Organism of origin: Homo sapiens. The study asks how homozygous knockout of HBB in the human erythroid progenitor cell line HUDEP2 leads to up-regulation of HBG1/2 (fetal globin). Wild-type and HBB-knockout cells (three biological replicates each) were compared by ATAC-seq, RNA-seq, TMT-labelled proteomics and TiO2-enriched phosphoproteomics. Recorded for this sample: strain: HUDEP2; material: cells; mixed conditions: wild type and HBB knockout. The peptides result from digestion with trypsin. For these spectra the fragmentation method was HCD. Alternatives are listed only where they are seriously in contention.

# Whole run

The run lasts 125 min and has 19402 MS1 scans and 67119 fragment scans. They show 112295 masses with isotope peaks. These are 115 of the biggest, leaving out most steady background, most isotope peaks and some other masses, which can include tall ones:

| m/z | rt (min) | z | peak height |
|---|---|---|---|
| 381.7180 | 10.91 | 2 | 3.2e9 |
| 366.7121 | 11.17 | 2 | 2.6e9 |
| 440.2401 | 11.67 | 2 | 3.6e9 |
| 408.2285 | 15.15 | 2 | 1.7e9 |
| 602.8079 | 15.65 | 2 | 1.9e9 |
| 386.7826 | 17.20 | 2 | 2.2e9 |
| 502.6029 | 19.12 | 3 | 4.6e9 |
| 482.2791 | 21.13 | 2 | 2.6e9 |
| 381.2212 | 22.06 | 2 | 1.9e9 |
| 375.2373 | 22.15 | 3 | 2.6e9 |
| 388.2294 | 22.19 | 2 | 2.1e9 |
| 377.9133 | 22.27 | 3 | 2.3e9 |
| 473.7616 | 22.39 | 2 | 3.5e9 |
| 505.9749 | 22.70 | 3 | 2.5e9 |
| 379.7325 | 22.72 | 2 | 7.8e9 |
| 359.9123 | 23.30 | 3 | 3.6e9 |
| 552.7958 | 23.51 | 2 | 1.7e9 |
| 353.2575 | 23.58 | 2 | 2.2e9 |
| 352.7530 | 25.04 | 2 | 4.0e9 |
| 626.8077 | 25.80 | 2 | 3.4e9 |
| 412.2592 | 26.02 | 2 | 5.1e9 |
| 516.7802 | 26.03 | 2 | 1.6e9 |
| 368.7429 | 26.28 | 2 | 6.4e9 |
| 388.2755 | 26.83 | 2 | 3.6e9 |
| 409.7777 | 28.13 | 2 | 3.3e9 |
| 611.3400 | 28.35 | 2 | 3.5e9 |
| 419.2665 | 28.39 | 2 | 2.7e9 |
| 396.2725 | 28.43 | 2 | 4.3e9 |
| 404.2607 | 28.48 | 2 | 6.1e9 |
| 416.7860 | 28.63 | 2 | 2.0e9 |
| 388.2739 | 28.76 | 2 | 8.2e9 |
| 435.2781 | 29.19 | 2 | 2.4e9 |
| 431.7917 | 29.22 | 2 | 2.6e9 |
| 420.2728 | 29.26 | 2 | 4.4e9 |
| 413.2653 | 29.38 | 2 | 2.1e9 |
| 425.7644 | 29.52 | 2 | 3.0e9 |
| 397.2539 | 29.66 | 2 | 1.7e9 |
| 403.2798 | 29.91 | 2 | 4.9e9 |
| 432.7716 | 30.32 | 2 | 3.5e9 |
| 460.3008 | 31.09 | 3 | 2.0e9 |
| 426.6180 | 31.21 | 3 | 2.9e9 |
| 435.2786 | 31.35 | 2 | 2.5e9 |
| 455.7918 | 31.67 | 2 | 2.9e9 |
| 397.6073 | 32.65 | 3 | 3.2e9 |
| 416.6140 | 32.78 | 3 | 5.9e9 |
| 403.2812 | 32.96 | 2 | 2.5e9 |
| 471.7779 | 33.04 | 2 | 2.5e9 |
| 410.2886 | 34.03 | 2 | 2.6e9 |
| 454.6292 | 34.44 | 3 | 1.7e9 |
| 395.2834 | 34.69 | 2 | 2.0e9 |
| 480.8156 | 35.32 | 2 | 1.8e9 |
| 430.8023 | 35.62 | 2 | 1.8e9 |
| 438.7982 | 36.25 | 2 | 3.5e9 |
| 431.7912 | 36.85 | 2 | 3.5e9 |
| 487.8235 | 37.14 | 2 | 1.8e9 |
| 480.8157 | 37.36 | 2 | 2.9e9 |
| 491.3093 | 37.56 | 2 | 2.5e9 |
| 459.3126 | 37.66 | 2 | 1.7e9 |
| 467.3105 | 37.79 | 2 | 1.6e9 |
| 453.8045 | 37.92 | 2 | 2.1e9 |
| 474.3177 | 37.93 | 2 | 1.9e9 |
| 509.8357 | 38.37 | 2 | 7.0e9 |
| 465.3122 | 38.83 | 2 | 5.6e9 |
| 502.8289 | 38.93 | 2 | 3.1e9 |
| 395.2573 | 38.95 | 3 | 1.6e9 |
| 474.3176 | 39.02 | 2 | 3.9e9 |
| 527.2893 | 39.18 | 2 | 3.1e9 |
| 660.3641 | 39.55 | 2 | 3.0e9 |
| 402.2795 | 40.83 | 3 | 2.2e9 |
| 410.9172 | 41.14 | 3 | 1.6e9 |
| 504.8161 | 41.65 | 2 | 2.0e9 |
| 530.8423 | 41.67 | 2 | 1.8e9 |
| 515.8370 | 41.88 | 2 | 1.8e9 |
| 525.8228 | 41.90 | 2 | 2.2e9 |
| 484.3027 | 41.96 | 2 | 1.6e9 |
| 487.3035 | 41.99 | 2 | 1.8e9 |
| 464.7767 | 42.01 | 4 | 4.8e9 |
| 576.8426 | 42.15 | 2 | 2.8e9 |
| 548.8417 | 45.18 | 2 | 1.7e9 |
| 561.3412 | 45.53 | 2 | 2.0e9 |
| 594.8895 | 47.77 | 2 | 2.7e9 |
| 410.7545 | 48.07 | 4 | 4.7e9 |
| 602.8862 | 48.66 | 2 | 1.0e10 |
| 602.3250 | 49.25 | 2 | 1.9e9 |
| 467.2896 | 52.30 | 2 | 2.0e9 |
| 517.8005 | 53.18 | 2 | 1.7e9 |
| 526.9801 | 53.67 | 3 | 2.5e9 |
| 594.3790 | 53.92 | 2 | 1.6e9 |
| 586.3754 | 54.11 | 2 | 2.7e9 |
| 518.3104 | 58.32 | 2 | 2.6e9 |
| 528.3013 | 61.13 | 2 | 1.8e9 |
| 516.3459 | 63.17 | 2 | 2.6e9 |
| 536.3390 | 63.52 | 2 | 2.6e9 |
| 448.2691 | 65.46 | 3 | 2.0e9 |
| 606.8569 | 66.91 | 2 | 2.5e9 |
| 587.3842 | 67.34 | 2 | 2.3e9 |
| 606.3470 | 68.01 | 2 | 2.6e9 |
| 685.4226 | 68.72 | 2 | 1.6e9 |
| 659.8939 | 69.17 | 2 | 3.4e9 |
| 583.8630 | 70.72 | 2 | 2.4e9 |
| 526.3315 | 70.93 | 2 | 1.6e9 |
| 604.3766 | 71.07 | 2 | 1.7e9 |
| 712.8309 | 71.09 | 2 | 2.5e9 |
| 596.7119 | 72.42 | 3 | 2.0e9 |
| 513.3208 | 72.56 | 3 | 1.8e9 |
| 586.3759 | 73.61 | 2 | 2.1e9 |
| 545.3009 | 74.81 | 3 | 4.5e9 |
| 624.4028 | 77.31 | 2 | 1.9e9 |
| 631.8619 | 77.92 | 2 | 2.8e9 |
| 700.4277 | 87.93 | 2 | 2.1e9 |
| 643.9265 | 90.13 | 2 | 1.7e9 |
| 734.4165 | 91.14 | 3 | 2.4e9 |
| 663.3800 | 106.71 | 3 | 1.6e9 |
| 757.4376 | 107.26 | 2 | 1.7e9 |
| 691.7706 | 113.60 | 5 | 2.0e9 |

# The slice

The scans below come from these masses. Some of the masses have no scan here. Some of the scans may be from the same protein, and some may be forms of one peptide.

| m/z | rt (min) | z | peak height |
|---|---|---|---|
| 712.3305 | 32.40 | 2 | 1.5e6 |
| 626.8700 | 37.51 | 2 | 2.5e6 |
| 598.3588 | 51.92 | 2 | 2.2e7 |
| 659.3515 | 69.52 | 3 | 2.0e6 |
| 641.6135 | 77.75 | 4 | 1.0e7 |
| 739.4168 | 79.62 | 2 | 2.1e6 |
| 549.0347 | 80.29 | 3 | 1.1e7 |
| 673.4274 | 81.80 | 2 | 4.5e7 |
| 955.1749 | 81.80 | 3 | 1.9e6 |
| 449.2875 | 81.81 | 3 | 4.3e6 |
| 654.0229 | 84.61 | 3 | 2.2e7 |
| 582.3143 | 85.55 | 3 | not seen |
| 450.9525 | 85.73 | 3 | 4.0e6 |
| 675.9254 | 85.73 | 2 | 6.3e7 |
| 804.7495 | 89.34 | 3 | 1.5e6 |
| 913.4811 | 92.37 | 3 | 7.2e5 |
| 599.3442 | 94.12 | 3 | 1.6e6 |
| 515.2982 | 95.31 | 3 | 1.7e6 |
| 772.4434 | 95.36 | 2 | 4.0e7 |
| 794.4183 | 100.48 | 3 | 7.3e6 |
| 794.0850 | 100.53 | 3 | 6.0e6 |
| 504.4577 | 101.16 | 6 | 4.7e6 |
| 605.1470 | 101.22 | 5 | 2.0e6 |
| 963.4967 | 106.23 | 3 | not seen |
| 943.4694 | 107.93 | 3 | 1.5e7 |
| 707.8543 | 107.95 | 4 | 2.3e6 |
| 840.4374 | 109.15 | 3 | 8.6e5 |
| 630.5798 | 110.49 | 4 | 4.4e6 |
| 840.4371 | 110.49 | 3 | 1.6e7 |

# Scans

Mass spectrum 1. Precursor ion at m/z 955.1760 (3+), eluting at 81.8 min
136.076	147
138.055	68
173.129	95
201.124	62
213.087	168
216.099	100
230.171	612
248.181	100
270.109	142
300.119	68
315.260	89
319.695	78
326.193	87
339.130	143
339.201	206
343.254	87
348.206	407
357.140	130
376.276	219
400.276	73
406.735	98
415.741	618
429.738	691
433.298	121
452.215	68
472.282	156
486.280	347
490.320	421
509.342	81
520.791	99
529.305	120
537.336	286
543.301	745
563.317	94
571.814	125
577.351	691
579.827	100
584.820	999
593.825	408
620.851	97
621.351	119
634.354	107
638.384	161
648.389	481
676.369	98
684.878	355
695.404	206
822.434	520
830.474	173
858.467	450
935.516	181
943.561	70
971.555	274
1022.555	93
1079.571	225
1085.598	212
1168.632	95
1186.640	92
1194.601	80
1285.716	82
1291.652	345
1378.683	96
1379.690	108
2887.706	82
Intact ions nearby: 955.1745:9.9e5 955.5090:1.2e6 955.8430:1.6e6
Peptide call: [+229.1629]-IGHTGYLNTVTVSPDGSLC[+71.0371]ASGGK[+229.1629], probability 0.90
Labelled peaks: {"immonium Y": 136.076, "internal TV-CO": 173.129, "internal TV": 201.124, "internal PD": 213.087, "internal NT": 216.099, "intact tag": 230.171, "internal PDG": 270.109, "internal SPD": 300.119, "a1": 315.260, "b4++": 319.695, "b5-H2O++": 339.201, "b1": 343.254, "b5++": 348.206, "internal SPDG": 357.140, "y1": 376.276, "b2": 400.276, "b6++": 429.738, "y2": 433.298, "b7++": 486.280, "y3": 490.320, "a3": 509.342, "b3": 537.336, "b8++": 543.301, "y4": 577.351, "b9-H2O++": 584.820, "b9++": 593.825, "b10-H2O++": 634.354, "b4": 638.384, "y5": 648.389, "b11-H2O++": 684.878, "b5": 695.404, "y6": 822.434, "a6": 830.474, "b6": 858.467, "y7": 935.516, "a7": 943.561, "b7": 971.555, "y8": 1022.555, "y9": 1079.571, "b8": 1085.598, "b9-H2O": 1168.632, "b9": 1186.640, "y10": 1194.601, "b10": 1285.716, "y11": 1291.652, "y12": 1378.683, "y12 13C": 1379.690}

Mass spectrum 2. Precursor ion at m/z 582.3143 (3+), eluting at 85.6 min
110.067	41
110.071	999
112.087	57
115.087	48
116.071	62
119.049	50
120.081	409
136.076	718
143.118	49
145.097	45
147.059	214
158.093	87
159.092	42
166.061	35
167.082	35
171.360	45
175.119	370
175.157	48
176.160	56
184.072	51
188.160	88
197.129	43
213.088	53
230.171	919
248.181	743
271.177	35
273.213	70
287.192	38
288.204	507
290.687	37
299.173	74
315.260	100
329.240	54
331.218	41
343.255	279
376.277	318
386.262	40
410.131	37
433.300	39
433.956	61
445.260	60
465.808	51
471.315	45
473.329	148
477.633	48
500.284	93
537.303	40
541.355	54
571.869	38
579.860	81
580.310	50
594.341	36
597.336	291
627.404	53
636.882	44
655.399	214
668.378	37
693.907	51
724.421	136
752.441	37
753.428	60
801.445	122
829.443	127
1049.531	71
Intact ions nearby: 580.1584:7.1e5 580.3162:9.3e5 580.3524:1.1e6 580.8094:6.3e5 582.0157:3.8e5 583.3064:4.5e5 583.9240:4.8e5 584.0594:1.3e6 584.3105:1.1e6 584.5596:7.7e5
Peptide call: [+229.1629]-LPTGGC[+71.0371]YGVPPDLR, probability 0.90
Labelled peaks: {"immonium R-NH3": 112.087, "immonium Y": 136.076, "y1-NH3": 158.093, "y1": 175.119, "intact tag": 230.171, "y2-NH3": 271.177, "y2": 288.204, "y5++": 299.173, "a1": 315.260, "b1": 343.255, "y4": 500.284, "b3": 541.355, "y5-NH3": 580.310, "y5": 597.336, "a5": 627.404, "b5": 655.399, "y7": 753.428, "a6": 801.445, "b6": 829.443, "b8": 1049.531}

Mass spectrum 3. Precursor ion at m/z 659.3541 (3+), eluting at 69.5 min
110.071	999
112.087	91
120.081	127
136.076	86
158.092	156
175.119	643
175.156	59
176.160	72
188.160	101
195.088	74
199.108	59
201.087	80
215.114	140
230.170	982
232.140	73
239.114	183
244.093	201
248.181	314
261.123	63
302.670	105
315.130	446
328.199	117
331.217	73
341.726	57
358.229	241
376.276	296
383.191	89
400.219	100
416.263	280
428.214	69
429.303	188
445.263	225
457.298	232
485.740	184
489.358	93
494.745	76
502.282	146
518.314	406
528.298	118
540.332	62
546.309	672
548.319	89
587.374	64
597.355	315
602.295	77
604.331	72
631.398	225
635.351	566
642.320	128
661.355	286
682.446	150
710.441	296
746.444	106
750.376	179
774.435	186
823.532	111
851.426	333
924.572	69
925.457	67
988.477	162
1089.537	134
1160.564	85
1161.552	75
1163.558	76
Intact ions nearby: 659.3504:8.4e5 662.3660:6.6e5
Peptide call: (tmt)-QVM(ox)GLITHTDSPYIR, probability 0.99
Labelled peaks: {"immonium H": 110.071, "immonium R-NH3": 112.087, "immonium Y": 136.076, "y1-NH3": 158.092, "y1": 175.119, "intact tag": 230.170, "b1": 358.229, "a2": 429.303, "b2": 457.298, "y8-H2O++": 485.740, "y8++": 494.745, "b3-CH4SO": 540.332, "y4": 548.319, "b4-CH4SO": 597.355, "b3": 604.331, "y5": 635.351, "b4": 661.355, "b5-CH4SO": 710.441, "a5": 746.444, "y6": 750.376, "b5": 774.435, "y7": 851.426, "b7-CH4SO": 924.572, "y8": 988.477, "y9": 1089.537}

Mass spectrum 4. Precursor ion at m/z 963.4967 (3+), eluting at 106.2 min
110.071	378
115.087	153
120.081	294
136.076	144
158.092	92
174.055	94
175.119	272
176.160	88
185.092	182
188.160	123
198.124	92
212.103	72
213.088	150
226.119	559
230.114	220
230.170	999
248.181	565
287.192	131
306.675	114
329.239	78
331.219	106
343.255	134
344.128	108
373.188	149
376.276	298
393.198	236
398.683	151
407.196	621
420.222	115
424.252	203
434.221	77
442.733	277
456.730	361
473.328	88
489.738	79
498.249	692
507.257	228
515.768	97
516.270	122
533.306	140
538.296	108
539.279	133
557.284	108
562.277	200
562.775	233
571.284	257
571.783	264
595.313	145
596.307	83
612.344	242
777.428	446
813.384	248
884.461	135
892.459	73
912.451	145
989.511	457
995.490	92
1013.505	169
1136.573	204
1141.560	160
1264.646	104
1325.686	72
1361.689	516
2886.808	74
Peptide call: (tmt)-GHNGW(diox)VTQIATTPQFPDMILSASR, probability 0.90
Labelled peaks: {"immonium H": 110.071, "immonium F": 120.081, "y1-NH3": 158.092, "y1": 175.119, "internal PD-CO": 185.092, "internal PQ-CO": 198.124, "internal TQ-H2O": 212.103, "internal PD": 213.088, "internal PQ": 226.119, "internal TQ": 230.114, "intact tag": 230.170, "b1": 287.192, "internal PDM": 344.128, "internal PQF": 373.188, "b5-NH3++": 398.683, "b5++": 407.196, "y4": 420.222, "b2": 424.252, "b6++": 456.730, "b7-H2O++": 498.249, "b7++": 507.257, "y5": 533.306, "b3": 538.296, "b8-H2O++": 562.277, "b8-NH3++": 562.775, "b8++": 571.284, "b8++ 13C": 571.783, "b4": 595.313, "y7": 777.428, "b5": 813.384, "a6": 884.461, "y8": 892.459, "b6": 912.451, "y9": 989.511, "b7-H2O": 995.490, "b7": 1013.505, "y10": 1136.573, "b8": 1141.560, "y11": 1264.646, "b10": 1325.686, "y12": 1361.689}

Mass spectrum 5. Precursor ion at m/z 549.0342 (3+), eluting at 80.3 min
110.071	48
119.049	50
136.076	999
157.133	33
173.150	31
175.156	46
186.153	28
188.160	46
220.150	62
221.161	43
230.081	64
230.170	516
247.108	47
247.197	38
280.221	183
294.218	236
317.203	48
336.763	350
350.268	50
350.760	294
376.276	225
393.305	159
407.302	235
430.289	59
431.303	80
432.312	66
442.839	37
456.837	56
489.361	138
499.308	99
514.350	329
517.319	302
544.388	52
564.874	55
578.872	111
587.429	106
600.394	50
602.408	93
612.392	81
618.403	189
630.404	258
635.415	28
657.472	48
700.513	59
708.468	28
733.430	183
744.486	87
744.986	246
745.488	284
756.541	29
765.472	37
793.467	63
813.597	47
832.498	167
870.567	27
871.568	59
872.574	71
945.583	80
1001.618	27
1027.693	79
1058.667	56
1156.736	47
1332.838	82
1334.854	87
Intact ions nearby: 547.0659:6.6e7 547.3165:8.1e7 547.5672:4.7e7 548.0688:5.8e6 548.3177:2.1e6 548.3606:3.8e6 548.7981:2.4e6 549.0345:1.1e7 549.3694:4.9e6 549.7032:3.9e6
Peptide call: (tmt)-K(tmt)IIVDELK(tmt), probability 0.99
Labelled peaks: {"intact tag": 230.170, "b1++": 294.218, "b2++": 350.760, "y1": 376.276, "b3++": 407.302, "b4++": 456.837, "y2": 489.361, "b5++": 514.350, "b6++": 578.872, "b1": 587.429, "y3-H2O": 600.394, "y3": 618.403, "b7++": 635.415, "b2": 700.513, "y4": 733.430, "b3": 813.597, "y5": 832.498, "y6": 945.583, "b5": 1027.693, "y7": 1058.667, "b6": 1156.736}

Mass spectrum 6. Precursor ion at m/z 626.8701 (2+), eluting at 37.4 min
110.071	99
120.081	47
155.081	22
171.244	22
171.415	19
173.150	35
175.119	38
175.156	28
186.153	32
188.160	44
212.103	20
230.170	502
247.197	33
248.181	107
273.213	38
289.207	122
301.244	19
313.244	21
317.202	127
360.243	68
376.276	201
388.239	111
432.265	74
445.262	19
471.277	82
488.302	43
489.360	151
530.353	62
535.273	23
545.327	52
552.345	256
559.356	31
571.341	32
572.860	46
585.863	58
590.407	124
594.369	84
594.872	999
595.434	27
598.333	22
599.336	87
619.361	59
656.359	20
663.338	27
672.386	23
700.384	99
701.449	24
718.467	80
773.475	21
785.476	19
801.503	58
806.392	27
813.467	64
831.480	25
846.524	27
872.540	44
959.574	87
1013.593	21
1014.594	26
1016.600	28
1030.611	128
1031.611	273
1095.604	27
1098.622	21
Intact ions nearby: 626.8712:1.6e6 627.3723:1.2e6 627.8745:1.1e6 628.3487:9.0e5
Peptide call: (tmt)-SAM(ox)QTLK(tmt), probability 0.99
Labelled peaks: {"intact tag": 230.170, "a1": 289.207, "b1": 317.202, "a2": 360.243, "y1": 376.276, "b2": 388.239, "b3-CH4SO": 471.277, "y2": 489.360, "b3": 535.273, "y3": 590.407, "precursor-CH4SO++": 594.872, "b4-CH4SO": 599.336, "b4": 663.338, "b5-CH4SO": 700.384, "y4": 718.467, "y5-CH4SO": 801.503, "b6-CH4SO": 813.467, "y6-CH4SO": 872.540}

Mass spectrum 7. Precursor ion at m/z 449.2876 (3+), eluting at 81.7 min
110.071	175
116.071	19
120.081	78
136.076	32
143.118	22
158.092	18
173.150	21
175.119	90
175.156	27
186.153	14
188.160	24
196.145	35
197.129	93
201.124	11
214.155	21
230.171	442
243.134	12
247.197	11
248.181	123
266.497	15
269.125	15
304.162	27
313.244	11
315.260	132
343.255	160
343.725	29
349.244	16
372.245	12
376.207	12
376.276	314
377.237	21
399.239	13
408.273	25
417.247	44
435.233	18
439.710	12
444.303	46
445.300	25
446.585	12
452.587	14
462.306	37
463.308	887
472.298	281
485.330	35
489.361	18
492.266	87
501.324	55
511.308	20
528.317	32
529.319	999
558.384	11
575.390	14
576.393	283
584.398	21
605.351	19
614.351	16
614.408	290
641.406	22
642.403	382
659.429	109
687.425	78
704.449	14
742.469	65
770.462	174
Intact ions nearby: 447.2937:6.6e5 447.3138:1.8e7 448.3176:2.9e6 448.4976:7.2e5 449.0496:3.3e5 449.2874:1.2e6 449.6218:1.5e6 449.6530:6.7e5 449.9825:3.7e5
Peptide call: (tmt)-IEGLQISK(tmt), probability 0.99
Labelled peaks: {"internal IS": 201.124, "intact tag": 230.171, "a1": 315.260, "b1": 343.255, "y4-H2O++": 343.725, "y1": 376.276, "a2": 444.303, "y2-H2O": 445.300, "y2": 463.308, "b2": 472.298, "a3": 501.324, "b3-H2O": 511.308, "b3": 529.319, "y3-H2O": 558.384, "y3": 576.393, "a4": 614.408, "b4": 642.403, "y4-NH3": 687.425, "y4": 704.449, "a5": 742.469, "b5": 770.462}

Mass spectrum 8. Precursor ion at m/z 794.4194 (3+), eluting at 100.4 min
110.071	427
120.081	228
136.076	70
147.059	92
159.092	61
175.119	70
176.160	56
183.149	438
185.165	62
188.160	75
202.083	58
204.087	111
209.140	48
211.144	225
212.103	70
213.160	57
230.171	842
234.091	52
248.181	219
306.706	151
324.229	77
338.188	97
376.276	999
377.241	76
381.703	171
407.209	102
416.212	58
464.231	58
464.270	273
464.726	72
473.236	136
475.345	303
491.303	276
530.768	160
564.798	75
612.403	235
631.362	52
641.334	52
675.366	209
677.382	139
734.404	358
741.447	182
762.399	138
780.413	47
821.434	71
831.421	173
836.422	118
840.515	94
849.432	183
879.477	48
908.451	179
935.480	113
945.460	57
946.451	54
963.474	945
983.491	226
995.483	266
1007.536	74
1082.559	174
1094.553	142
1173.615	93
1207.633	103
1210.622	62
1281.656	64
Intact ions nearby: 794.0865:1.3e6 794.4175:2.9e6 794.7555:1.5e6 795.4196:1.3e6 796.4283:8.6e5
Peptide call: [+229.1629]-FSPNSSNPIIVSC[+71.0371]GWDK[+229.1629] selected as M+1, probability 0.90
Labelled peaks: {"immonium F": 120.081, "immonium W": 159.092, "internal PI-CO": 183.149, "internal IV-CO": 185.165, "internal NS": 202.083, "internal PI": 211.144, "internal PN": 212.103, "internal IV": 213.160, "intact tag": 230.171, "internal PII": 324.229, "y1": 376.276, "b1": 377.241, "b2": 464.270, "y2": 491.303, "b4": 675.366, "y3": 677.382, "y4": 734.404, "b5": 762.399, "a6": 821.434, "b6-H2O": 831.421, "b6": 849.432, "y5": 908.451, "a7": 935.480, "b7-H2O": 945.460, "b7-NH3": 946.451, "b7": 963.474, "y6": 995.483, "y7": 1094.553, "b9": 1173.615, "y8": 1207.633}

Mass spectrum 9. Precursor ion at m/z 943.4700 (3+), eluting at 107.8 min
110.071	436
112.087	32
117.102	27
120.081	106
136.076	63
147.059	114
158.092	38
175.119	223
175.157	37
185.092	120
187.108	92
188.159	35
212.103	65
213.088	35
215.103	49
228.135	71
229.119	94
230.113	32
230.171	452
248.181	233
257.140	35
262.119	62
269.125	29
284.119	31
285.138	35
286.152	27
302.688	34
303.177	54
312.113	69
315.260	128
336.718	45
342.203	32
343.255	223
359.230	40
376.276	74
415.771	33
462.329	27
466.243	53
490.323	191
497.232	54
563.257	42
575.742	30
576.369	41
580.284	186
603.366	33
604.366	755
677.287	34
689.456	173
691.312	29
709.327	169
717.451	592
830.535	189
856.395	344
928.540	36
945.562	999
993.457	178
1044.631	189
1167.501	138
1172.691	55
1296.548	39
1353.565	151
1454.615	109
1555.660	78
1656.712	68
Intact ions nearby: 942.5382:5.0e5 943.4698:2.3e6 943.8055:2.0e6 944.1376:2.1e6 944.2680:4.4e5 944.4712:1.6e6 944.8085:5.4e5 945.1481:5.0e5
Peptide call: [+229.1629]-LFNILDVQTTTGEC[+71.0371]HFENYQR, probability 0.90
Labelled peaks: {"immonium H": 110.071, "immonium R-NH3": 112.087, "immonium F": 120.081, "immonium Y": 136.076, "y1-NH3": 158.092, "y1": 175.119, "internal DV-CO": 187.108, "internal QT-H2O": 212.103, "internal DV": 215.103, "internal NI": 228.135, "internal LD": 229.119, "internal QT": 230.113, "intact tag": 230.171, "internal HF-CO": 257.140, "internal FN": 262.119, "internal C[+71.0371]H-CO": 284.119, "internal HF": 285.138, "y2-NH3": 286.152, "y2": 303.177, "internal C[+71.0371]H": 312.113, "a1": 315.260, "internal ILD": 342.203, "b1": 343.255, "a2": 462.329, "y3": 466.243, "b2": 490.323, "y7++": 497.232, "y4-NH3": 563.257, "y8-NH3++": 575.742, "a3": 576.369, "y4": 580.284, "b3": 604.366, "y10++": 677.287, "a4": 689.456, "y5-H2O": 691.312, "y5": 709.327, "b4": 717.451, "b5": 830.535, "y6": 856.395, "b6-NH3": 928.540, "b6": 945.562, "y7": 993.457, "b7": 1044.631, "y8": 1167.501, "b8": 1172.691, "y9": 1296.548, "y10": 1353.565, "y11": 1454.615, "y12": 1555.660, "y13": 1656.712}

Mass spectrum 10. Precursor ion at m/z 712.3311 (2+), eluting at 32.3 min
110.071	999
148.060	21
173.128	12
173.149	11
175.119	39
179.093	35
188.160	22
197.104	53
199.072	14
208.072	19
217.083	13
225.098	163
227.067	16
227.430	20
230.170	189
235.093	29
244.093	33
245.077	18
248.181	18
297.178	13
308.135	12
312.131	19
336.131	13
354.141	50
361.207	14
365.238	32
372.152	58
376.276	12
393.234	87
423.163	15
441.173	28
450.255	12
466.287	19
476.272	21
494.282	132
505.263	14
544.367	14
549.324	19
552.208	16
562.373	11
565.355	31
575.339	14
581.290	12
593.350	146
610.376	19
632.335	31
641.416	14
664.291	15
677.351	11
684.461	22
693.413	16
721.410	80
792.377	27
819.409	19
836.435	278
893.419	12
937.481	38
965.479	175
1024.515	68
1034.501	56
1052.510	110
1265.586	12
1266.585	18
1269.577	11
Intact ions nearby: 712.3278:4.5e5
Peptide call: (tmt)-YTVQDESHSE, probability 0.99
Labelled peaks: {"immonium H": 110.071, "y1": 148.060, "internal SH-CO": 197.104, "y2-H2O": 217.083, "internal SH": 225.098, "internal DE-H2O": 227.067, "intact tag": 230.170, "y2": 235.093, "internal QD": 244.093, "internal DE": 245.077, "internal SHS": 312.131, "y3-H2O": 354.141, "a1": 365.238, "y3": 372.152, "b1": 393.234, "y4-H2O": 441.173, "a2": 466.287, "b2-H2O": 476.272, "b2": 494.282, "a3": 565.355, "b3-H2O": 575.339, "b3": 593.350, "a4": 693.413, "b4": 721.410, "b5-NH3": 819.409, "b5": 836.435, "a6": 937.481, "b6": 965.479, "a7": 1024.515, "b7-H2O": 1034.501, "b7": 1052.510}

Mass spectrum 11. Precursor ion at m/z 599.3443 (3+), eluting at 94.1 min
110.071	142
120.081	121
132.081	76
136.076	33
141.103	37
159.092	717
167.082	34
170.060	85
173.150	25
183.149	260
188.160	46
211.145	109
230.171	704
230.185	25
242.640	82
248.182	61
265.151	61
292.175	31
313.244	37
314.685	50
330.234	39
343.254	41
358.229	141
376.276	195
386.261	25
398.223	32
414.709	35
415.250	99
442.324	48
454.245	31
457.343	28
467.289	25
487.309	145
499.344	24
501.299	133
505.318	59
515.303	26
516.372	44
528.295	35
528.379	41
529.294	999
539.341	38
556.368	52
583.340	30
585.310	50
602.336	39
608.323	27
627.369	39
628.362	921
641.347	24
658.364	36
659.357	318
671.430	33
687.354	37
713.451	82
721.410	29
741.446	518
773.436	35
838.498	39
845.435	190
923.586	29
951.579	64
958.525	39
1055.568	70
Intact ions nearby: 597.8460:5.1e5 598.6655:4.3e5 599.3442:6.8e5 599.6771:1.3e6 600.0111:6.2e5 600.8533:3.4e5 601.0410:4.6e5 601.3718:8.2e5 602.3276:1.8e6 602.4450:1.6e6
Peptide call: (tmt)-QGNVLPLWGN(-nh3)EK(tmt), probability 0.75
Labelled peaks: {"immonium W": 159.092, "internal LP-CO": 183.149, "internal LP": 211.145, "intact tag": 230.171, "a1": 330.234, "b1": 358.229, "y1": 376.276, "b2-NH3": 398.223, "y5-NH3++": 414.709, "b2": 415.250, "internal PLWG": 454.245, "y2-H2O": 487.309, "a3": 501.299, "y2": 505.318, "y7++": 528.295, "b3": 529.294, "y3-NH3": 585.310, "y3": 602.336, "b4": 628.362, "y4-H2O": 641.347, "y4": 659.357, "a5": 713.451, "b5": 741.446, "b6": 838.498, "y5": 845.435, "a7": 923.586, "b7": 951.579, "y6": 958.525, "y7": 1055.568}

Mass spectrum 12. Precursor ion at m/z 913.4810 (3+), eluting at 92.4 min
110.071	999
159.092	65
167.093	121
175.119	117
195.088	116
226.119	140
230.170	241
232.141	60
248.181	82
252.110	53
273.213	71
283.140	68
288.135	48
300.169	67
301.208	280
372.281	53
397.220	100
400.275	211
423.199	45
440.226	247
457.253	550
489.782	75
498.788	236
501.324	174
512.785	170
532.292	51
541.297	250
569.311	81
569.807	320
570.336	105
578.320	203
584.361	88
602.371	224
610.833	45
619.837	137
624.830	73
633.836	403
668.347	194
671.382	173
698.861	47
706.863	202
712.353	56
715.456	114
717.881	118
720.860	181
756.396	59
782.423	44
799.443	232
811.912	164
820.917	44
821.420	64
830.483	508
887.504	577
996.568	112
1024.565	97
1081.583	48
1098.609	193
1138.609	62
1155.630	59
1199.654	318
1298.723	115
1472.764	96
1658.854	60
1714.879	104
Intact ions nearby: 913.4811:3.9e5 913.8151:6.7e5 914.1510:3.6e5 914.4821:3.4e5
Peptide call: [+229.1629]-AVTTLDGHGGQC[+71.0371]VTWLQTLPQGR, probability 0.90
Labelled peaks: {"immonium H": 110.071, "immonium W": 159.092, "internal GH-CO": 167.093, "y1": 175.119, "internal GH": 195.088, "internal PQ": 226.119, "intact tag": 230.170, "y2": 232.141, "internal GHG": 252.110, "a1": 273.213, "internal PQG": 283.140, "internal TW": 288.135, "internal WL": 300.169, "b1": 301.208, "a2": 372.281, "b2": 400.275, "internal LDGH": 423.199, "y4-NH3": 440.226, "y4": 457.253, "b3": 501.324, "b8++": 512.785, "b9-H2O++": 532.292, "b9++": 541.297, "b10++": 569.807, "y5": 570.336, "b4-H2O": 584.361, "b4": 602.371, "b11-H2O++": 624.830, "b11++": 633.836, "y6": 671.382, "b12-NH3++": 712.353, "b5": 715.456, "b12++": 720.860, "y7-NH3": 782.423, "y7": 799.443, "b14-H2O++": 811.912, "b14++": 820.917, "b14++ 13C": 821.420, "b6": 830.483, "b7": 887.504, "a8": 996.568, "b8": 1024.565, "b9": 1081.583, "y9": 1098.609, "b10": 1138.609, "y10": 1199.654, "y11": 1298.723, "y12": 1472.764, "y15": 1714.879}

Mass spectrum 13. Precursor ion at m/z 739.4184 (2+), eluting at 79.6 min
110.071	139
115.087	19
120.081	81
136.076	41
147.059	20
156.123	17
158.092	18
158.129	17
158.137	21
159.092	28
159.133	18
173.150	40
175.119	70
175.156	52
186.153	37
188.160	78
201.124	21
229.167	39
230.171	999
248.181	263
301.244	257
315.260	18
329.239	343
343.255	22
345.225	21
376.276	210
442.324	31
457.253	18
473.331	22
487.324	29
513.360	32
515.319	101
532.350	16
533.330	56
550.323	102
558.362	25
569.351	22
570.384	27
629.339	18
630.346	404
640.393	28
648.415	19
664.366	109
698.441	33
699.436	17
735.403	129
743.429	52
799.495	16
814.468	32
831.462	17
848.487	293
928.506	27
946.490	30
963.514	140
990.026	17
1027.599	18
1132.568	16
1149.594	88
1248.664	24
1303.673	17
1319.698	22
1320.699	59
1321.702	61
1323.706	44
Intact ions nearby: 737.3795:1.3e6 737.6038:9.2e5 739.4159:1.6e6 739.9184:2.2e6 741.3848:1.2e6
Peptide call: [+229.1629]-VWN[+0.9840]LANC[+71.0371]K[+229.1629], probability 0.90
Labelled peaks: {"immonium W": 159.092, "intact tag": 230.171, "a1": 301.244, "b1": 329.239, "y1": 376.276, "a2": 487.324, "b2": 515.319, "y2": 550.323, "b3": 630.346, "y3": 664.366, "y4": 735.403, "b4": 743.429, "b5": 814.468, "y5-NH3": 831.462, "y5": 848.487, "b6": 928.506, "y6-NH3": 946.490, "y6": 963.514, "y7-NH3": 1132.568, "y7": 1149.594}

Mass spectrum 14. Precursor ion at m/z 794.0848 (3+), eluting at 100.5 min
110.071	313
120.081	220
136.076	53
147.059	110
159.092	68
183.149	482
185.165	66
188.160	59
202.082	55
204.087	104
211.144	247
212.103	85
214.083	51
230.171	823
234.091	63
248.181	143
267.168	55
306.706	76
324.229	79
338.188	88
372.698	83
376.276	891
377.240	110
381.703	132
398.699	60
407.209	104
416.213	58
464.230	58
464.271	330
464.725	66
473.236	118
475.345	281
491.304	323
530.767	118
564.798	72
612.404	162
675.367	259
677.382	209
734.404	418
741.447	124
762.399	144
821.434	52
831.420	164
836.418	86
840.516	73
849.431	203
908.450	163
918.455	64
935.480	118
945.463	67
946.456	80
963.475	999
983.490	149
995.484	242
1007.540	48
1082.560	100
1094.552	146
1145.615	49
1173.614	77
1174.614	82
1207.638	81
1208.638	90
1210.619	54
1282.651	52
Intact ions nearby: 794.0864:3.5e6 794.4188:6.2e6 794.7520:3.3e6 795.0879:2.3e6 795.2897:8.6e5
Peptide call: [+229.1629]-FSPNSSNPIIVSC[+71.0371]GWDK[+229.1629], probability 0.90
Labelled peaks: {"immonium F": 120.081, "immonium W": 159.092, "internal PI-CO": 183.149, "internal NS": 202.082, "internal PI": 211.144, "internal PN": 212.103, "intact tag": 230.171, "internal PII": 324.229, "y1": 376.276, "b1": 377.240, "b2": 464.271, "y2": 491.304, "b4": 675.367, "y3": 677.382, "y4": 734.404, "b5": 762.399, "a6": 821.434, "b6-H2O": 831.420, "b6": 849.431, "y5": 908.450, "a7": 935.480, "b7-H2O": 945.463, "b7-NH3": 946.456, "b7": 963.475, "y6": 995.484, "y7": 1094.552, "a9": 1145.615, "b9": 1173.614, "b9 13C": 1174.614, "y8": 1207.638, "y8 13C": 1208.638}

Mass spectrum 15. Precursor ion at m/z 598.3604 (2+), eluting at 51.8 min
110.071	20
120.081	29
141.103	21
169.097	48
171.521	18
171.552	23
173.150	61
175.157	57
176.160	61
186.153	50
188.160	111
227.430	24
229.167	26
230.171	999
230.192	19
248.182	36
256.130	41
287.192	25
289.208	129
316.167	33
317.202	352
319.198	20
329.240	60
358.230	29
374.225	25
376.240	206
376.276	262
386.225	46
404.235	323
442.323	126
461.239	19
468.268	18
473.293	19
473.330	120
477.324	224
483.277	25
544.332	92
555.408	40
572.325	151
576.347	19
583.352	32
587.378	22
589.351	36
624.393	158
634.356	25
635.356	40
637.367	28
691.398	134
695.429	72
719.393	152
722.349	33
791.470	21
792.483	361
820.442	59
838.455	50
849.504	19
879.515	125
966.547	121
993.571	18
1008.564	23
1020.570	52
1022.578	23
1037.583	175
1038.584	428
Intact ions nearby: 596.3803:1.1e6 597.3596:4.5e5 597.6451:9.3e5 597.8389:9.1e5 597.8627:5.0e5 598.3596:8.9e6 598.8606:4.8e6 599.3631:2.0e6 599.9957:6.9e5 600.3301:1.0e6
Peptide call: (tmt)-SSPAFTK(tmt), probability 0.99
Labelled peaks: {"immonium F": 120.081, "internal PA-CO": 141.103, "internal PA": 169.097, "intact tag": 230.171, "internal SPA": 256.130, "a1": 289.208, "internal PAF": 316.167, "b1": 317.202, "a2": 376.240, "y1": 376.276, "b2-H2O": 386.225, "b2": 404.235, "a3": 473.293, "y2": 477.324, "b3-H2O": 483.277, "a4": 544.332, "b4": 572.325, "precursor-H2O++": 589.351, "y3": 624.393, "a5": 691.398, "y4": 695.429, "b5": 719.393, "y5": 792.483, "b6": 820.442, "y6": 879.515}

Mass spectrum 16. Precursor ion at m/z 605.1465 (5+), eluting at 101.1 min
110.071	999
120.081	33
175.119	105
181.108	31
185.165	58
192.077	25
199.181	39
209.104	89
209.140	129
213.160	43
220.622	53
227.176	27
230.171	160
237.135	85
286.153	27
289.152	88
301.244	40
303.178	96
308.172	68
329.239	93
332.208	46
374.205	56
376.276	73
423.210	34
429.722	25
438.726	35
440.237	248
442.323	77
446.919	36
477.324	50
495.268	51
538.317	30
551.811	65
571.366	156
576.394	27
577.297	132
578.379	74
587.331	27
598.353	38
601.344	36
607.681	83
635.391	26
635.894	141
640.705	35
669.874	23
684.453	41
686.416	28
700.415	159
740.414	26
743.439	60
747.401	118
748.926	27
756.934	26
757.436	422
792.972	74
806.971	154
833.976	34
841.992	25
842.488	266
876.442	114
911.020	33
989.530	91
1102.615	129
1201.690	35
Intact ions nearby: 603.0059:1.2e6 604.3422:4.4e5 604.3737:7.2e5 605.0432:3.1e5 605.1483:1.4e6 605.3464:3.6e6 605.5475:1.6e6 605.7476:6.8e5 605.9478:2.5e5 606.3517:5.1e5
Peptide call: (tmt)-VIELNK(tmt)DENVAHVLLEGLHHQR, probability 0.99
Labelled peaks: {"immonium H": 110.071, "y1": 175.119, "internal AH-CO": 181.108, "internal VL-CO": 185.165, "internal LL-CO": 199.181, "internal AH": 209.104, "internal HV-CO": 209.140, "internal VL": 213.160, "y3++": 220.622, "internal LL": 227.176, "intact tag": 230.171, "internal HV": 237.135, "y2-NH3": 286.153, "y4++": 289.152, "a1": 301.244, "y2": 303.178, "internal VAH": 308.172, "b1": 329.239, "y6++": 374.205, "y3-NH3": 423.210, "y7-H2O++": 429.722, "y7++": 438.726, "y3": 440.237, "b2": 442.323, "y11+++": 446.919, "y8++": 495.268, "y9++": 551.811, "b3": 571.366, "y4": 577.297, "b6++": 578.379, "y10++": 601.344, "b12+++": 607.681, "b7++": 635.894, "b13+++": 640.705, "y11++": 669.874, "b4": 684.453, "b8++": 700.415, "y6": 747.401, "b9-NH3++": 748.926, "b9++": 757.436, "b10++": 806.971, "b11-NH3++": 833.976, "b11++": 842.488, "y7": 876.442, "b12++": 911.020, "y8": 989.530, "y9": 1102.615, "y10": 1201.690}

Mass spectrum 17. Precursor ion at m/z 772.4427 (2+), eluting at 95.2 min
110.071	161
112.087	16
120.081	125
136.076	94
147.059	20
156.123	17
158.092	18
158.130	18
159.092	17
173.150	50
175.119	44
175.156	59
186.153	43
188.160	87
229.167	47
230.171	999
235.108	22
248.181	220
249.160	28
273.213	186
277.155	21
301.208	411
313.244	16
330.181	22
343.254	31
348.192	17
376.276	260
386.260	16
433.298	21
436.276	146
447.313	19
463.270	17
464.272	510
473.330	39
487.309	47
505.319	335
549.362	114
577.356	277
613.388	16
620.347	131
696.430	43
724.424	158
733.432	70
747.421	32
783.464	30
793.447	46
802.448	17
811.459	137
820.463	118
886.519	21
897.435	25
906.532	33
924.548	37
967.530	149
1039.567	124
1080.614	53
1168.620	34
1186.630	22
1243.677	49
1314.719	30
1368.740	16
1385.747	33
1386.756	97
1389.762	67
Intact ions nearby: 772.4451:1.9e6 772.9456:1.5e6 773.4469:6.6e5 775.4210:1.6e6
Peptide call: (tmt)-AYIFSIDEK(tmt), probability 0.99
Labelled peaks: {"immonium F": 120.081, "immonium Y": 136.076, "intact tag": 230.171, "internal FS": 235.108, "internal YI-CO": 249.160, "a1": 273.213, "internal YI": 277.155, "b1": 301.208, "internal IFS-H2O": 330.181, "internal IFS": 348.192, "y1": 376.276, "a2": 436.276, "b2": 464.272, "y2-H2O": 487.309, "y2": 505.319, "a3": 549.362, "b3": 577.356, "y3": 620.347, "a4": 696.430, "b4": 724.424, "y4": 733.432, "a5": 783.464, "b5-H2O": 793.447, "y5-H2O": 802.448, "b5": 811.459, "y5": 820.463, "b6-H2O": 906.532, "b6": 924.548, "y6": 967.530, "b7": 1039.567, "y7": 1080.614, "b8": 1168.620, "y8": 1243.677}

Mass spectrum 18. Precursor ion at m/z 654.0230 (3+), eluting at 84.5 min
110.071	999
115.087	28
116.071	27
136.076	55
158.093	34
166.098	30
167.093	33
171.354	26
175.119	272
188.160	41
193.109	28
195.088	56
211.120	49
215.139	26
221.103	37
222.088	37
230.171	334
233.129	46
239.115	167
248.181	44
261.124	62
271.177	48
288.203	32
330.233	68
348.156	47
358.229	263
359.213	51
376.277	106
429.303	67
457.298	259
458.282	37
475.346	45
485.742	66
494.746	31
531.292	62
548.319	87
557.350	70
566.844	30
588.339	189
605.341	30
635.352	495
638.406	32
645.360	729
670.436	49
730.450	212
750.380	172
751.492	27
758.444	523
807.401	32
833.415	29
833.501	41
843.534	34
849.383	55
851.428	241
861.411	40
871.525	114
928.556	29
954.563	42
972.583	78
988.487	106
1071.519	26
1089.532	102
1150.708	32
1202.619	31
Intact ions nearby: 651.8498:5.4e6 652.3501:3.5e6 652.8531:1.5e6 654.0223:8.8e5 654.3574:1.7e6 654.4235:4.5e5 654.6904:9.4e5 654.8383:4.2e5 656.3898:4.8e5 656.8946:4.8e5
Relative to scan 3, this peptide measures about 15.99 Da lighter. The peaks in common include scan 3's y1, y4, y5, y6, y7, y8, y8++ and y9. Shifted by that mass: that scan's b3 to 588.339, b4 to 645.360, b5 to 758.444.
Peptide call: (tmt)-QVMGLITHTDSPYIR, probability 0.99
Labelled peaks: {"immonium H": 110.071, "immonium Y": 136.076, "y1-NH3": 158.093, "y1": 175.119, "internal TH-CO": 211.120, "internal IT": 215.139, "internal TH-H2O": 221.103, "intact tag": 230.171, "internal PY-CO": 233.129, "internal TH": 239.115, "internal PY": 261.124, "y2-NH3": 271.177, "y2": 288.203, "a1": 330.233, "internal SPY": 348.156, "b1": 358.229, "a2": 429.303, "b2": 457.298, "y8-H2O++": 485.742, "y8++": 494.746, "y4-NH3": 531.292, "y4": 548.319, "b3": 588.339, "y5": 635.352, "b4": 645.360, "a5": 730.450, "y6": 750.380, "b5": 758.444, "y7-H2O": 833.415, "a6": 843.534, "y7": 851.428, "b6": 871.525, "b7-H2O": 954.563, "b7": 972.583, "y8": 988.487, "y9-H2O": 1071.519, "y9": 1089.532, "y10": 1202.619}
Looks chimeric with: (tmt)-EVVLYVK(tmt) (2+, m/z 654.42): y1 376.277, b2 458.282, y2 475.346, b3 557.350, y3 638.406, b4 670.436, y4 751.492, b5 833.501

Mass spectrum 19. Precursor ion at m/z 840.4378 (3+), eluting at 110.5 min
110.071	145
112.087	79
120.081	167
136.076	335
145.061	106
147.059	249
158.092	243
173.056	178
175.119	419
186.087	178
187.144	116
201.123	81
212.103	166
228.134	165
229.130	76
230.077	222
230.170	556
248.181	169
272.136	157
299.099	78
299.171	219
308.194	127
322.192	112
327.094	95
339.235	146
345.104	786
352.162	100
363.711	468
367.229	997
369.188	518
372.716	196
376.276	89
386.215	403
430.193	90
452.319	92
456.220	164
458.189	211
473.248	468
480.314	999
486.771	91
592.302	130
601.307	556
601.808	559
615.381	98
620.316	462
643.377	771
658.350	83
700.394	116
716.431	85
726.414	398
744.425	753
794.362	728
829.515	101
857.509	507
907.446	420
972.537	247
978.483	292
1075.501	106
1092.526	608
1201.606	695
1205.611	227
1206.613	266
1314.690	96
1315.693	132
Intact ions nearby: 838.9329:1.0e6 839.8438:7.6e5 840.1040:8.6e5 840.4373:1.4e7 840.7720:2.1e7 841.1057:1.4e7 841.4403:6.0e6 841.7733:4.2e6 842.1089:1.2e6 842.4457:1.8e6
Peptide call: [+229.1629]-HLYTLDGGDIINALC[+71.0371]FSPNR, probability 0.90
Labelled peaks: {"immonium H": 110.071, "immonium R-NH3": 112.087, "immonium F": 120.081, "immonium Y": 136.076, "internal DG-CO": 145.061, "y1-NH3": 158.092, "internal DG": 173.056, "y1": 175.119, "internal NA": 186.087, "internal PN": 212.103, "internal IN": 228.134, "internal DGG": 230.077, "intact tag": 230.170, "y2-NH3": 272.136, "internal INA": 299.171, "b3++": 322.192, "a1": 339.235, "internal DGGD": 345.104, "b4-H2O++": 363.711, "b1": 367.229, "y3-NH3": 369.188, "b4++": 372.716, "y3": 386.215, "a2": 452.319, "y4-NH3": 456.220, "y4": 473.248, "b2": 480.314, "b6++": 486.771, "b9-H2O++": 592.302, "b9++": 601.307, "b9++ 13C": 601.808, "a3": 615.381, "y5": 620.316, "b3": 643.377, "a4": 716.431, "b4-H2O": 726.414, "b4": 744.425, "y6": 794.362, "a5": 829.515, "b5": 857.509, "y7": 907.446, "b6": 972.537, "y8": 978.483, "y9-NH3": 1075.501, "y9": 1092.526, "b9": 1201.606, "y10": 1205.611, "y10 13C": 1206.613, "b10": 1314.690, "b10 13C": 1315.693}

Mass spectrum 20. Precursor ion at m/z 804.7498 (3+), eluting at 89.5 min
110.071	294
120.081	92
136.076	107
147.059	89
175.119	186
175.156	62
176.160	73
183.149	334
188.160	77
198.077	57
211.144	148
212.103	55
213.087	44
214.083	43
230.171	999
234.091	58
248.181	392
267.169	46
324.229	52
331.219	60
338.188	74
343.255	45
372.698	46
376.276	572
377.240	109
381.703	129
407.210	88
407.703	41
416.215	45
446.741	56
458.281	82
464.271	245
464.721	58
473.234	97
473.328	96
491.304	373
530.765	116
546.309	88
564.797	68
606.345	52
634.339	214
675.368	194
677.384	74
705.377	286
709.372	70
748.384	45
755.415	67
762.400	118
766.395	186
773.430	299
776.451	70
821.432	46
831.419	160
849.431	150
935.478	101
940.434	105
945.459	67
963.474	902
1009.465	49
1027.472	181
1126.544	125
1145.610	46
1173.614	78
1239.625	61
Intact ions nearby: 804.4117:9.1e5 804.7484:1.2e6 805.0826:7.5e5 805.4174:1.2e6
Peptide call: [+229.1629]-FSPNSSNPIIVSC[+71.0371]GW[+31.9898]DK[+229.1629], probability 0.40
Labelled peaks: {"immonium F": 120.081, "internal PI-CO": 183.149, "internal PI": 211.144, "internal PN": 212.103, "intact tag": 230.171, "internal PII": 324.229, "y1": 376.276, "b1": 377.240, "b2": 464.271, "y2": 491.304, "b4": 675.368, "y3": 709.372, "y4-H2O": 748.384, "b5": 762.400, "y4": 766.395, "a6": 821.432, "b6-H2O": 831.419, "b6": 849.431, "a7": 935.478, "y5": 940.434, "b7-H2O": 945.459, "b7": 963.474, "y6-H2O": 1009.465, "y6": 1027.472, "y7": 1126.544, "a9": 1145.610, "b9": 1173.614, "y8": 1239.625}

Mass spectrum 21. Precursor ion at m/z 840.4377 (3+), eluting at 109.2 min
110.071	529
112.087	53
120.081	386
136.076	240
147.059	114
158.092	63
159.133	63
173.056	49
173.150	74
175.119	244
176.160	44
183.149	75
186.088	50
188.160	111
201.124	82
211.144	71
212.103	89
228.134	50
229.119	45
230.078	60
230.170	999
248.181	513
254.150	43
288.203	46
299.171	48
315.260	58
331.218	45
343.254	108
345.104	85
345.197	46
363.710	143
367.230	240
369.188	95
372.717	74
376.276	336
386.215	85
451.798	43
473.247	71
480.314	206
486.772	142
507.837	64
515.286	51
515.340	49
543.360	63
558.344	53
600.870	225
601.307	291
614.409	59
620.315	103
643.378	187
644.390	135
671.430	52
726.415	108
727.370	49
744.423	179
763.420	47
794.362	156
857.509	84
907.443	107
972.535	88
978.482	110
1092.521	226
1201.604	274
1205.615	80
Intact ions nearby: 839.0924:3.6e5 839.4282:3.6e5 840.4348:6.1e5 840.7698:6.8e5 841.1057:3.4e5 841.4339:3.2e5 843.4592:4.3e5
The same precursor as scan 19. The peaks in common include scan 19's y3, y4, y5, y6, y7, y8, y9 and y10.
Peptide call: [+229.1629]-HLYTLDGGDIINALC[+71.0371]FSPNR, probability 0.90
Labelled peaks: {"immonium H": 110.071, "immonium R-NH3": 112.087, "immonium F": 120.081, "immonium Y": 136.076, "y1-NH3": 158.092, "internal DG": 173.056, "y1": 175.119, "internal NA": 186.088, "internal LD-CO": 201.124, "internal PN": 212.103, "internal IN": 228.134, "internal LD": 229.119, "internal DGG": 230.078, "intact tag": 230.170, "internal INA": 299.171, "internal DGGD": 345.104, "b4-H2O++": 363.710, "b1": 367.230, "y3-NH3": 369.188, "b4++": 372.717, "y3": 386.215, "y4": 473.247, "b2": 480.314, "b6++": 486.772, "b7++": 515.286, "b9++": 601.307, "y5": 620.315, "b3": 643.378, "b4-H2O": 726.415, "b4": 744.423, "y6": 794.362, "b5": 857.509, "y7": 907.443, "b6": 972.535, "y8": 978.482, "y9": 1092.521, "b9": 1201.604, "y10": 1205.615}

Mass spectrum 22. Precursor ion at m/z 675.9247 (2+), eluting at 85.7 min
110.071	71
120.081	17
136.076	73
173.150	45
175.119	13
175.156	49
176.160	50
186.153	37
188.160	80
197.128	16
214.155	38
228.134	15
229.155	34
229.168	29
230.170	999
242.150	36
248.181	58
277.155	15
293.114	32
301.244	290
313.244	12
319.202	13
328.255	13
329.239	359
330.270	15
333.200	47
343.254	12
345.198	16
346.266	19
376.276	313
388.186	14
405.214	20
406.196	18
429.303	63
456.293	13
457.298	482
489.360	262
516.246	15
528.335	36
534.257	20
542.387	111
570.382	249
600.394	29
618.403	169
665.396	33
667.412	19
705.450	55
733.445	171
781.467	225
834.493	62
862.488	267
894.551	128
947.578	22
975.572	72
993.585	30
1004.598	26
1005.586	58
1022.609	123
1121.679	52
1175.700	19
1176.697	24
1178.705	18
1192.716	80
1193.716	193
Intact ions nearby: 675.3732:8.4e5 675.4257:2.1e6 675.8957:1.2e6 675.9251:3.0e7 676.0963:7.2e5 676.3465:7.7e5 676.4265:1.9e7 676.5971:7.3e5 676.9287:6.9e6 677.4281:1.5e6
Peptide call: (tmt)-VQLYELK(tmt), probability 0.99
Labelled peaks: {"immonium Y": 136.076, "internal QL-CO": 214.155, "intact tag": 230.170, "internal QL": 242.150, "internal LY": 277.155, "internal YE": 293.114, "a1": 301.244, "b1": 329.239, "y1": 376.276, "internal LYE-H2O": 388.186, "internal QLY": 405.214, "internal LYE": 406.196, "a2": 429.303, "b2": 457.298, "y2": 489.360, "internal QLYE": 534.257, "a3": 542.387, "b3": 570.382, "y3-H2O": 600.394, "y3": 618.403, "precursor-NH3++": 667.412, "a4": 705.450, "b4": 733.445, "y4": 781.467, "a5": 834.493, "b5": 862.488, "y5": 894.551, "a6": 947.578, "b6": 975.572, "y6-H2O": 1004.598, "y6-NH3": 1005.586, "y6": 1022.609}

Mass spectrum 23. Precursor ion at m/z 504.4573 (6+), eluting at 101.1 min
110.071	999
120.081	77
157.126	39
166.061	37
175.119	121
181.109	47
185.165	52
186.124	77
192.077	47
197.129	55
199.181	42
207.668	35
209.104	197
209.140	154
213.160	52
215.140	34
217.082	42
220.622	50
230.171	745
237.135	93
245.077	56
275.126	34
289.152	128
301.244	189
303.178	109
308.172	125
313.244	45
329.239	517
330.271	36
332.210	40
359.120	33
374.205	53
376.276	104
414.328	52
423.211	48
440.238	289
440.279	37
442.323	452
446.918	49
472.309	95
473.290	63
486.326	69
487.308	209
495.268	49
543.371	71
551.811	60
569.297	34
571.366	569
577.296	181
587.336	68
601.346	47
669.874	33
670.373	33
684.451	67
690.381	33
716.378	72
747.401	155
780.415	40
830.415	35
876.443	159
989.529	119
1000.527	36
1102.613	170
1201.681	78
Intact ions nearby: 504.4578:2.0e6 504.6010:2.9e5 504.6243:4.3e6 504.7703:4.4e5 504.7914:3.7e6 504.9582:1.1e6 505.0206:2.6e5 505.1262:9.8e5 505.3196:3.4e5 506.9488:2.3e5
The same neutral mass as scan 16, in a different charge state and at about the same time. The peaks in common include scan 16's y8, y8++, y9, y9++, y10, y10++, y11++ and y11+++.
Peptide call: (tmt)-VIELNK(tmt)DENVAHVLLEGLHHQR, probability 0.99
Labelled peaks: {"immonium H": 110.071, "y1": 175.119, "internal AH-CO": 181.109, "internal VL-CO": 185.165, "internal AH": 209.104, "internal HV-CO": 209.140, "internal VL": 213.160, "internal DE-CO": 217.082, "y3++": 220.622, "intact tag": 230.171, "internal HV": 237.135, "internal DE": 245.077, "internal HH": 275.126, "y4++": 289.152, "a1": 301.244, "y2": 303.178, "internal VAH": 308.172, "b1": 329.239, "internal DEN": 359.120, "y6++": 374.205, "a2": 414.328, "y3-NH3": 423.211, "y3": 440.238, "b2": 442.323, "y11+++": 446.918, "internal NK(tmt)": 472.309, "internal K(tmt)D": 473.290, "y8++": 495.268, "a3": 543.371, "y9++": 551.811, "b3": 571.366, "y4": 577.296, "internal NK(tmt)D": 587.336, "y10++": 601.346, "y11++": 669.874, "y11++ 13C": 670.373, "b4": 684.451, "y5": 690.381, "internal NK(tmt)DE": 716.378, "y6": 747.401, "y7": 876.443, "y8": 989.529, "y9": 1102.613, "y10": 1201.681}

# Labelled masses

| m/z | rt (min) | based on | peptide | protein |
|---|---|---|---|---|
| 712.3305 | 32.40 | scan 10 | (tmt)-YTVQDESHSE | RACK1 |
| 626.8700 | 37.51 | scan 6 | (tmt)-SAM(ox)QTLK(tmt) | ITGA4 |
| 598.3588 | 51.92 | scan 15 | (tmt)-SSPAFTK(tmt) | YOD1 |
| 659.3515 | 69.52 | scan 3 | (tmt)-QVM(ox)GLITHTDSPYIR | PRPF38B |
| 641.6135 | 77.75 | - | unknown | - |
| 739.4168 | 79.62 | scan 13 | [+229.1629]-VWN[+0.9840]LANC[+71.0371]K[+229.1629] | RACK1 |
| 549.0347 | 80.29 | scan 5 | (tmt)-K(tmt)IIVDELK(tmt) | RACK1 |
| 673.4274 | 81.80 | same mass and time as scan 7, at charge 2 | (tmt)-IEGLQISK(tmt) | ITGA4 |
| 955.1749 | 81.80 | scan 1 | [+229.1629]-IGHTGYLNTVTVSPDGSLC[+71.0371]ASGGK[+229.1629] | RACK1 |
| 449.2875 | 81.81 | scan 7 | (tmt)-IEGLQISK(tmt) | ITGA4 |
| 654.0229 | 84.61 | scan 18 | (tmt)-QVMGLITHTDSPYIR | PRPF38B |
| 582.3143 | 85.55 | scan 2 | [+229.1629]-LPTGGC[+71.0371]YGVPPDLR | ITGA4 |
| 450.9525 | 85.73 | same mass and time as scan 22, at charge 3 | (tmt)-VQLYELK(tmt) | PRPF38B |
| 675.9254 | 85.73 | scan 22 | (tmt)-VQLYELK(tmt) | PRPF38B |
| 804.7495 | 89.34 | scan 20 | [+229.1629]-FSPNSSNPIIVSC[+71.0371]GW[+31.9898]DK[+229.1629] (only a guess) | RACK1, if the peptide is right |
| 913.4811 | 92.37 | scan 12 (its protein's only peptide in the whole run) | [+229.1629]-AVTTLDGHGGQC[+71.0371]VTWLQTLPQGR | GNB1L (rests on one peptide) |
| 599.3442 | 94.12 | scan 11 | (tmt)-QGNVLPLWGN(-nh3)EK(tmt) (uncertain) | PRPF38B, if the peptide is right |
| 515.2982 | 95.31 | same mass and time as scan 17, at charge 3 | (tmt)-AYIFSIDEK(tmt) | ITGA4 |
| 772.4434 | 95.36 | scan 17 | (tmt)-AYIFSIDEK(tmt) | ITGA4 |
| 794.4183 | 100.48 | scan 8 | [+229.1629]-FSPNSSNPIIVSC[+71.0371]GWDK[+229.1629] selected as M+1 | RACK1 |
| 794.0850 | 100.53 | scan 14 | [+229.1629]-FSPNSSNPIIVSC[+71.0371]GWDK[+229.1629] | RACK1 |
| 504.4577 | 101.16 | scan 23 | (tmt)-VIELNK(tmt)DENVAHVLLEGLHHQR | ITGA4 |
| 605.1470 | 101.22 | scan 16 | (tmt)-VIELNK(tmt)DENVAHVLLEGLHHQR | ITGA4 |
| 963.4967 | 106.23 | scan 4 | (tmt)-GHNGW(diox)VTQIATTPQFPDMILSASR | RACK1 |
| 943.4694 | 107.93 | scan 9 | [+229.1629]-LFNILDVQTTTGEC[+71.0371]HFENYQR | ITGA4 |
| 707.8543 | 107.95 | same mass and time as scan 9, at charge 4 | [+229.1629]-LFNILDVQTTTGEC[+71.0371]HFENYQR | ITGA4 |
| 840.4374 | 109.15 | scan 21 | [+229.1629]-HLYTLDGGDIINALC[+71.0371]FSPNR | RACK1 |
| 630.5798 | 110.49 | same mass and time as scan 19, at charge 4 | [+229.1629]-HLYTLDGGDIINALC[+71.0371]FSPNR | RACK1 |
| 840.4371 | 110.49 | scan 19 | [+229.1629]-HLYTLDGGDIINALC[+71.0371]FSPNR | RACK1 |

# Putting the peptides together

- Scans 1, 4, 5, 8, 10, 13, 14, 19 and 21: 7 peptides of Small ribosomal subunit protein RACK1 (RACK1, P63244). These scans cover residues 13-36, 140-149, 156-172, 176-183, 189-212, 226-245 and 264-271 of its 317 residues. Scan 20 may belong here too.
- Scans 2, 6, 7, 9, 16, 17 and 23: 6 peptides of Integrin alpha-4 (ITGA4, P13612). These scans cover residues 160-173, 281-289, 418-425, 839-859, 868-874 and 950-971 of its 1032 residues.
- Scans 3, 18 and 22: 2 peptides of Pre-mRNA-splicing factor 38B (PRPF38B, Q5VTL8). These scans cover residues 74-80 and 144-158 of its 546 residues. Scan 11 may belong here too.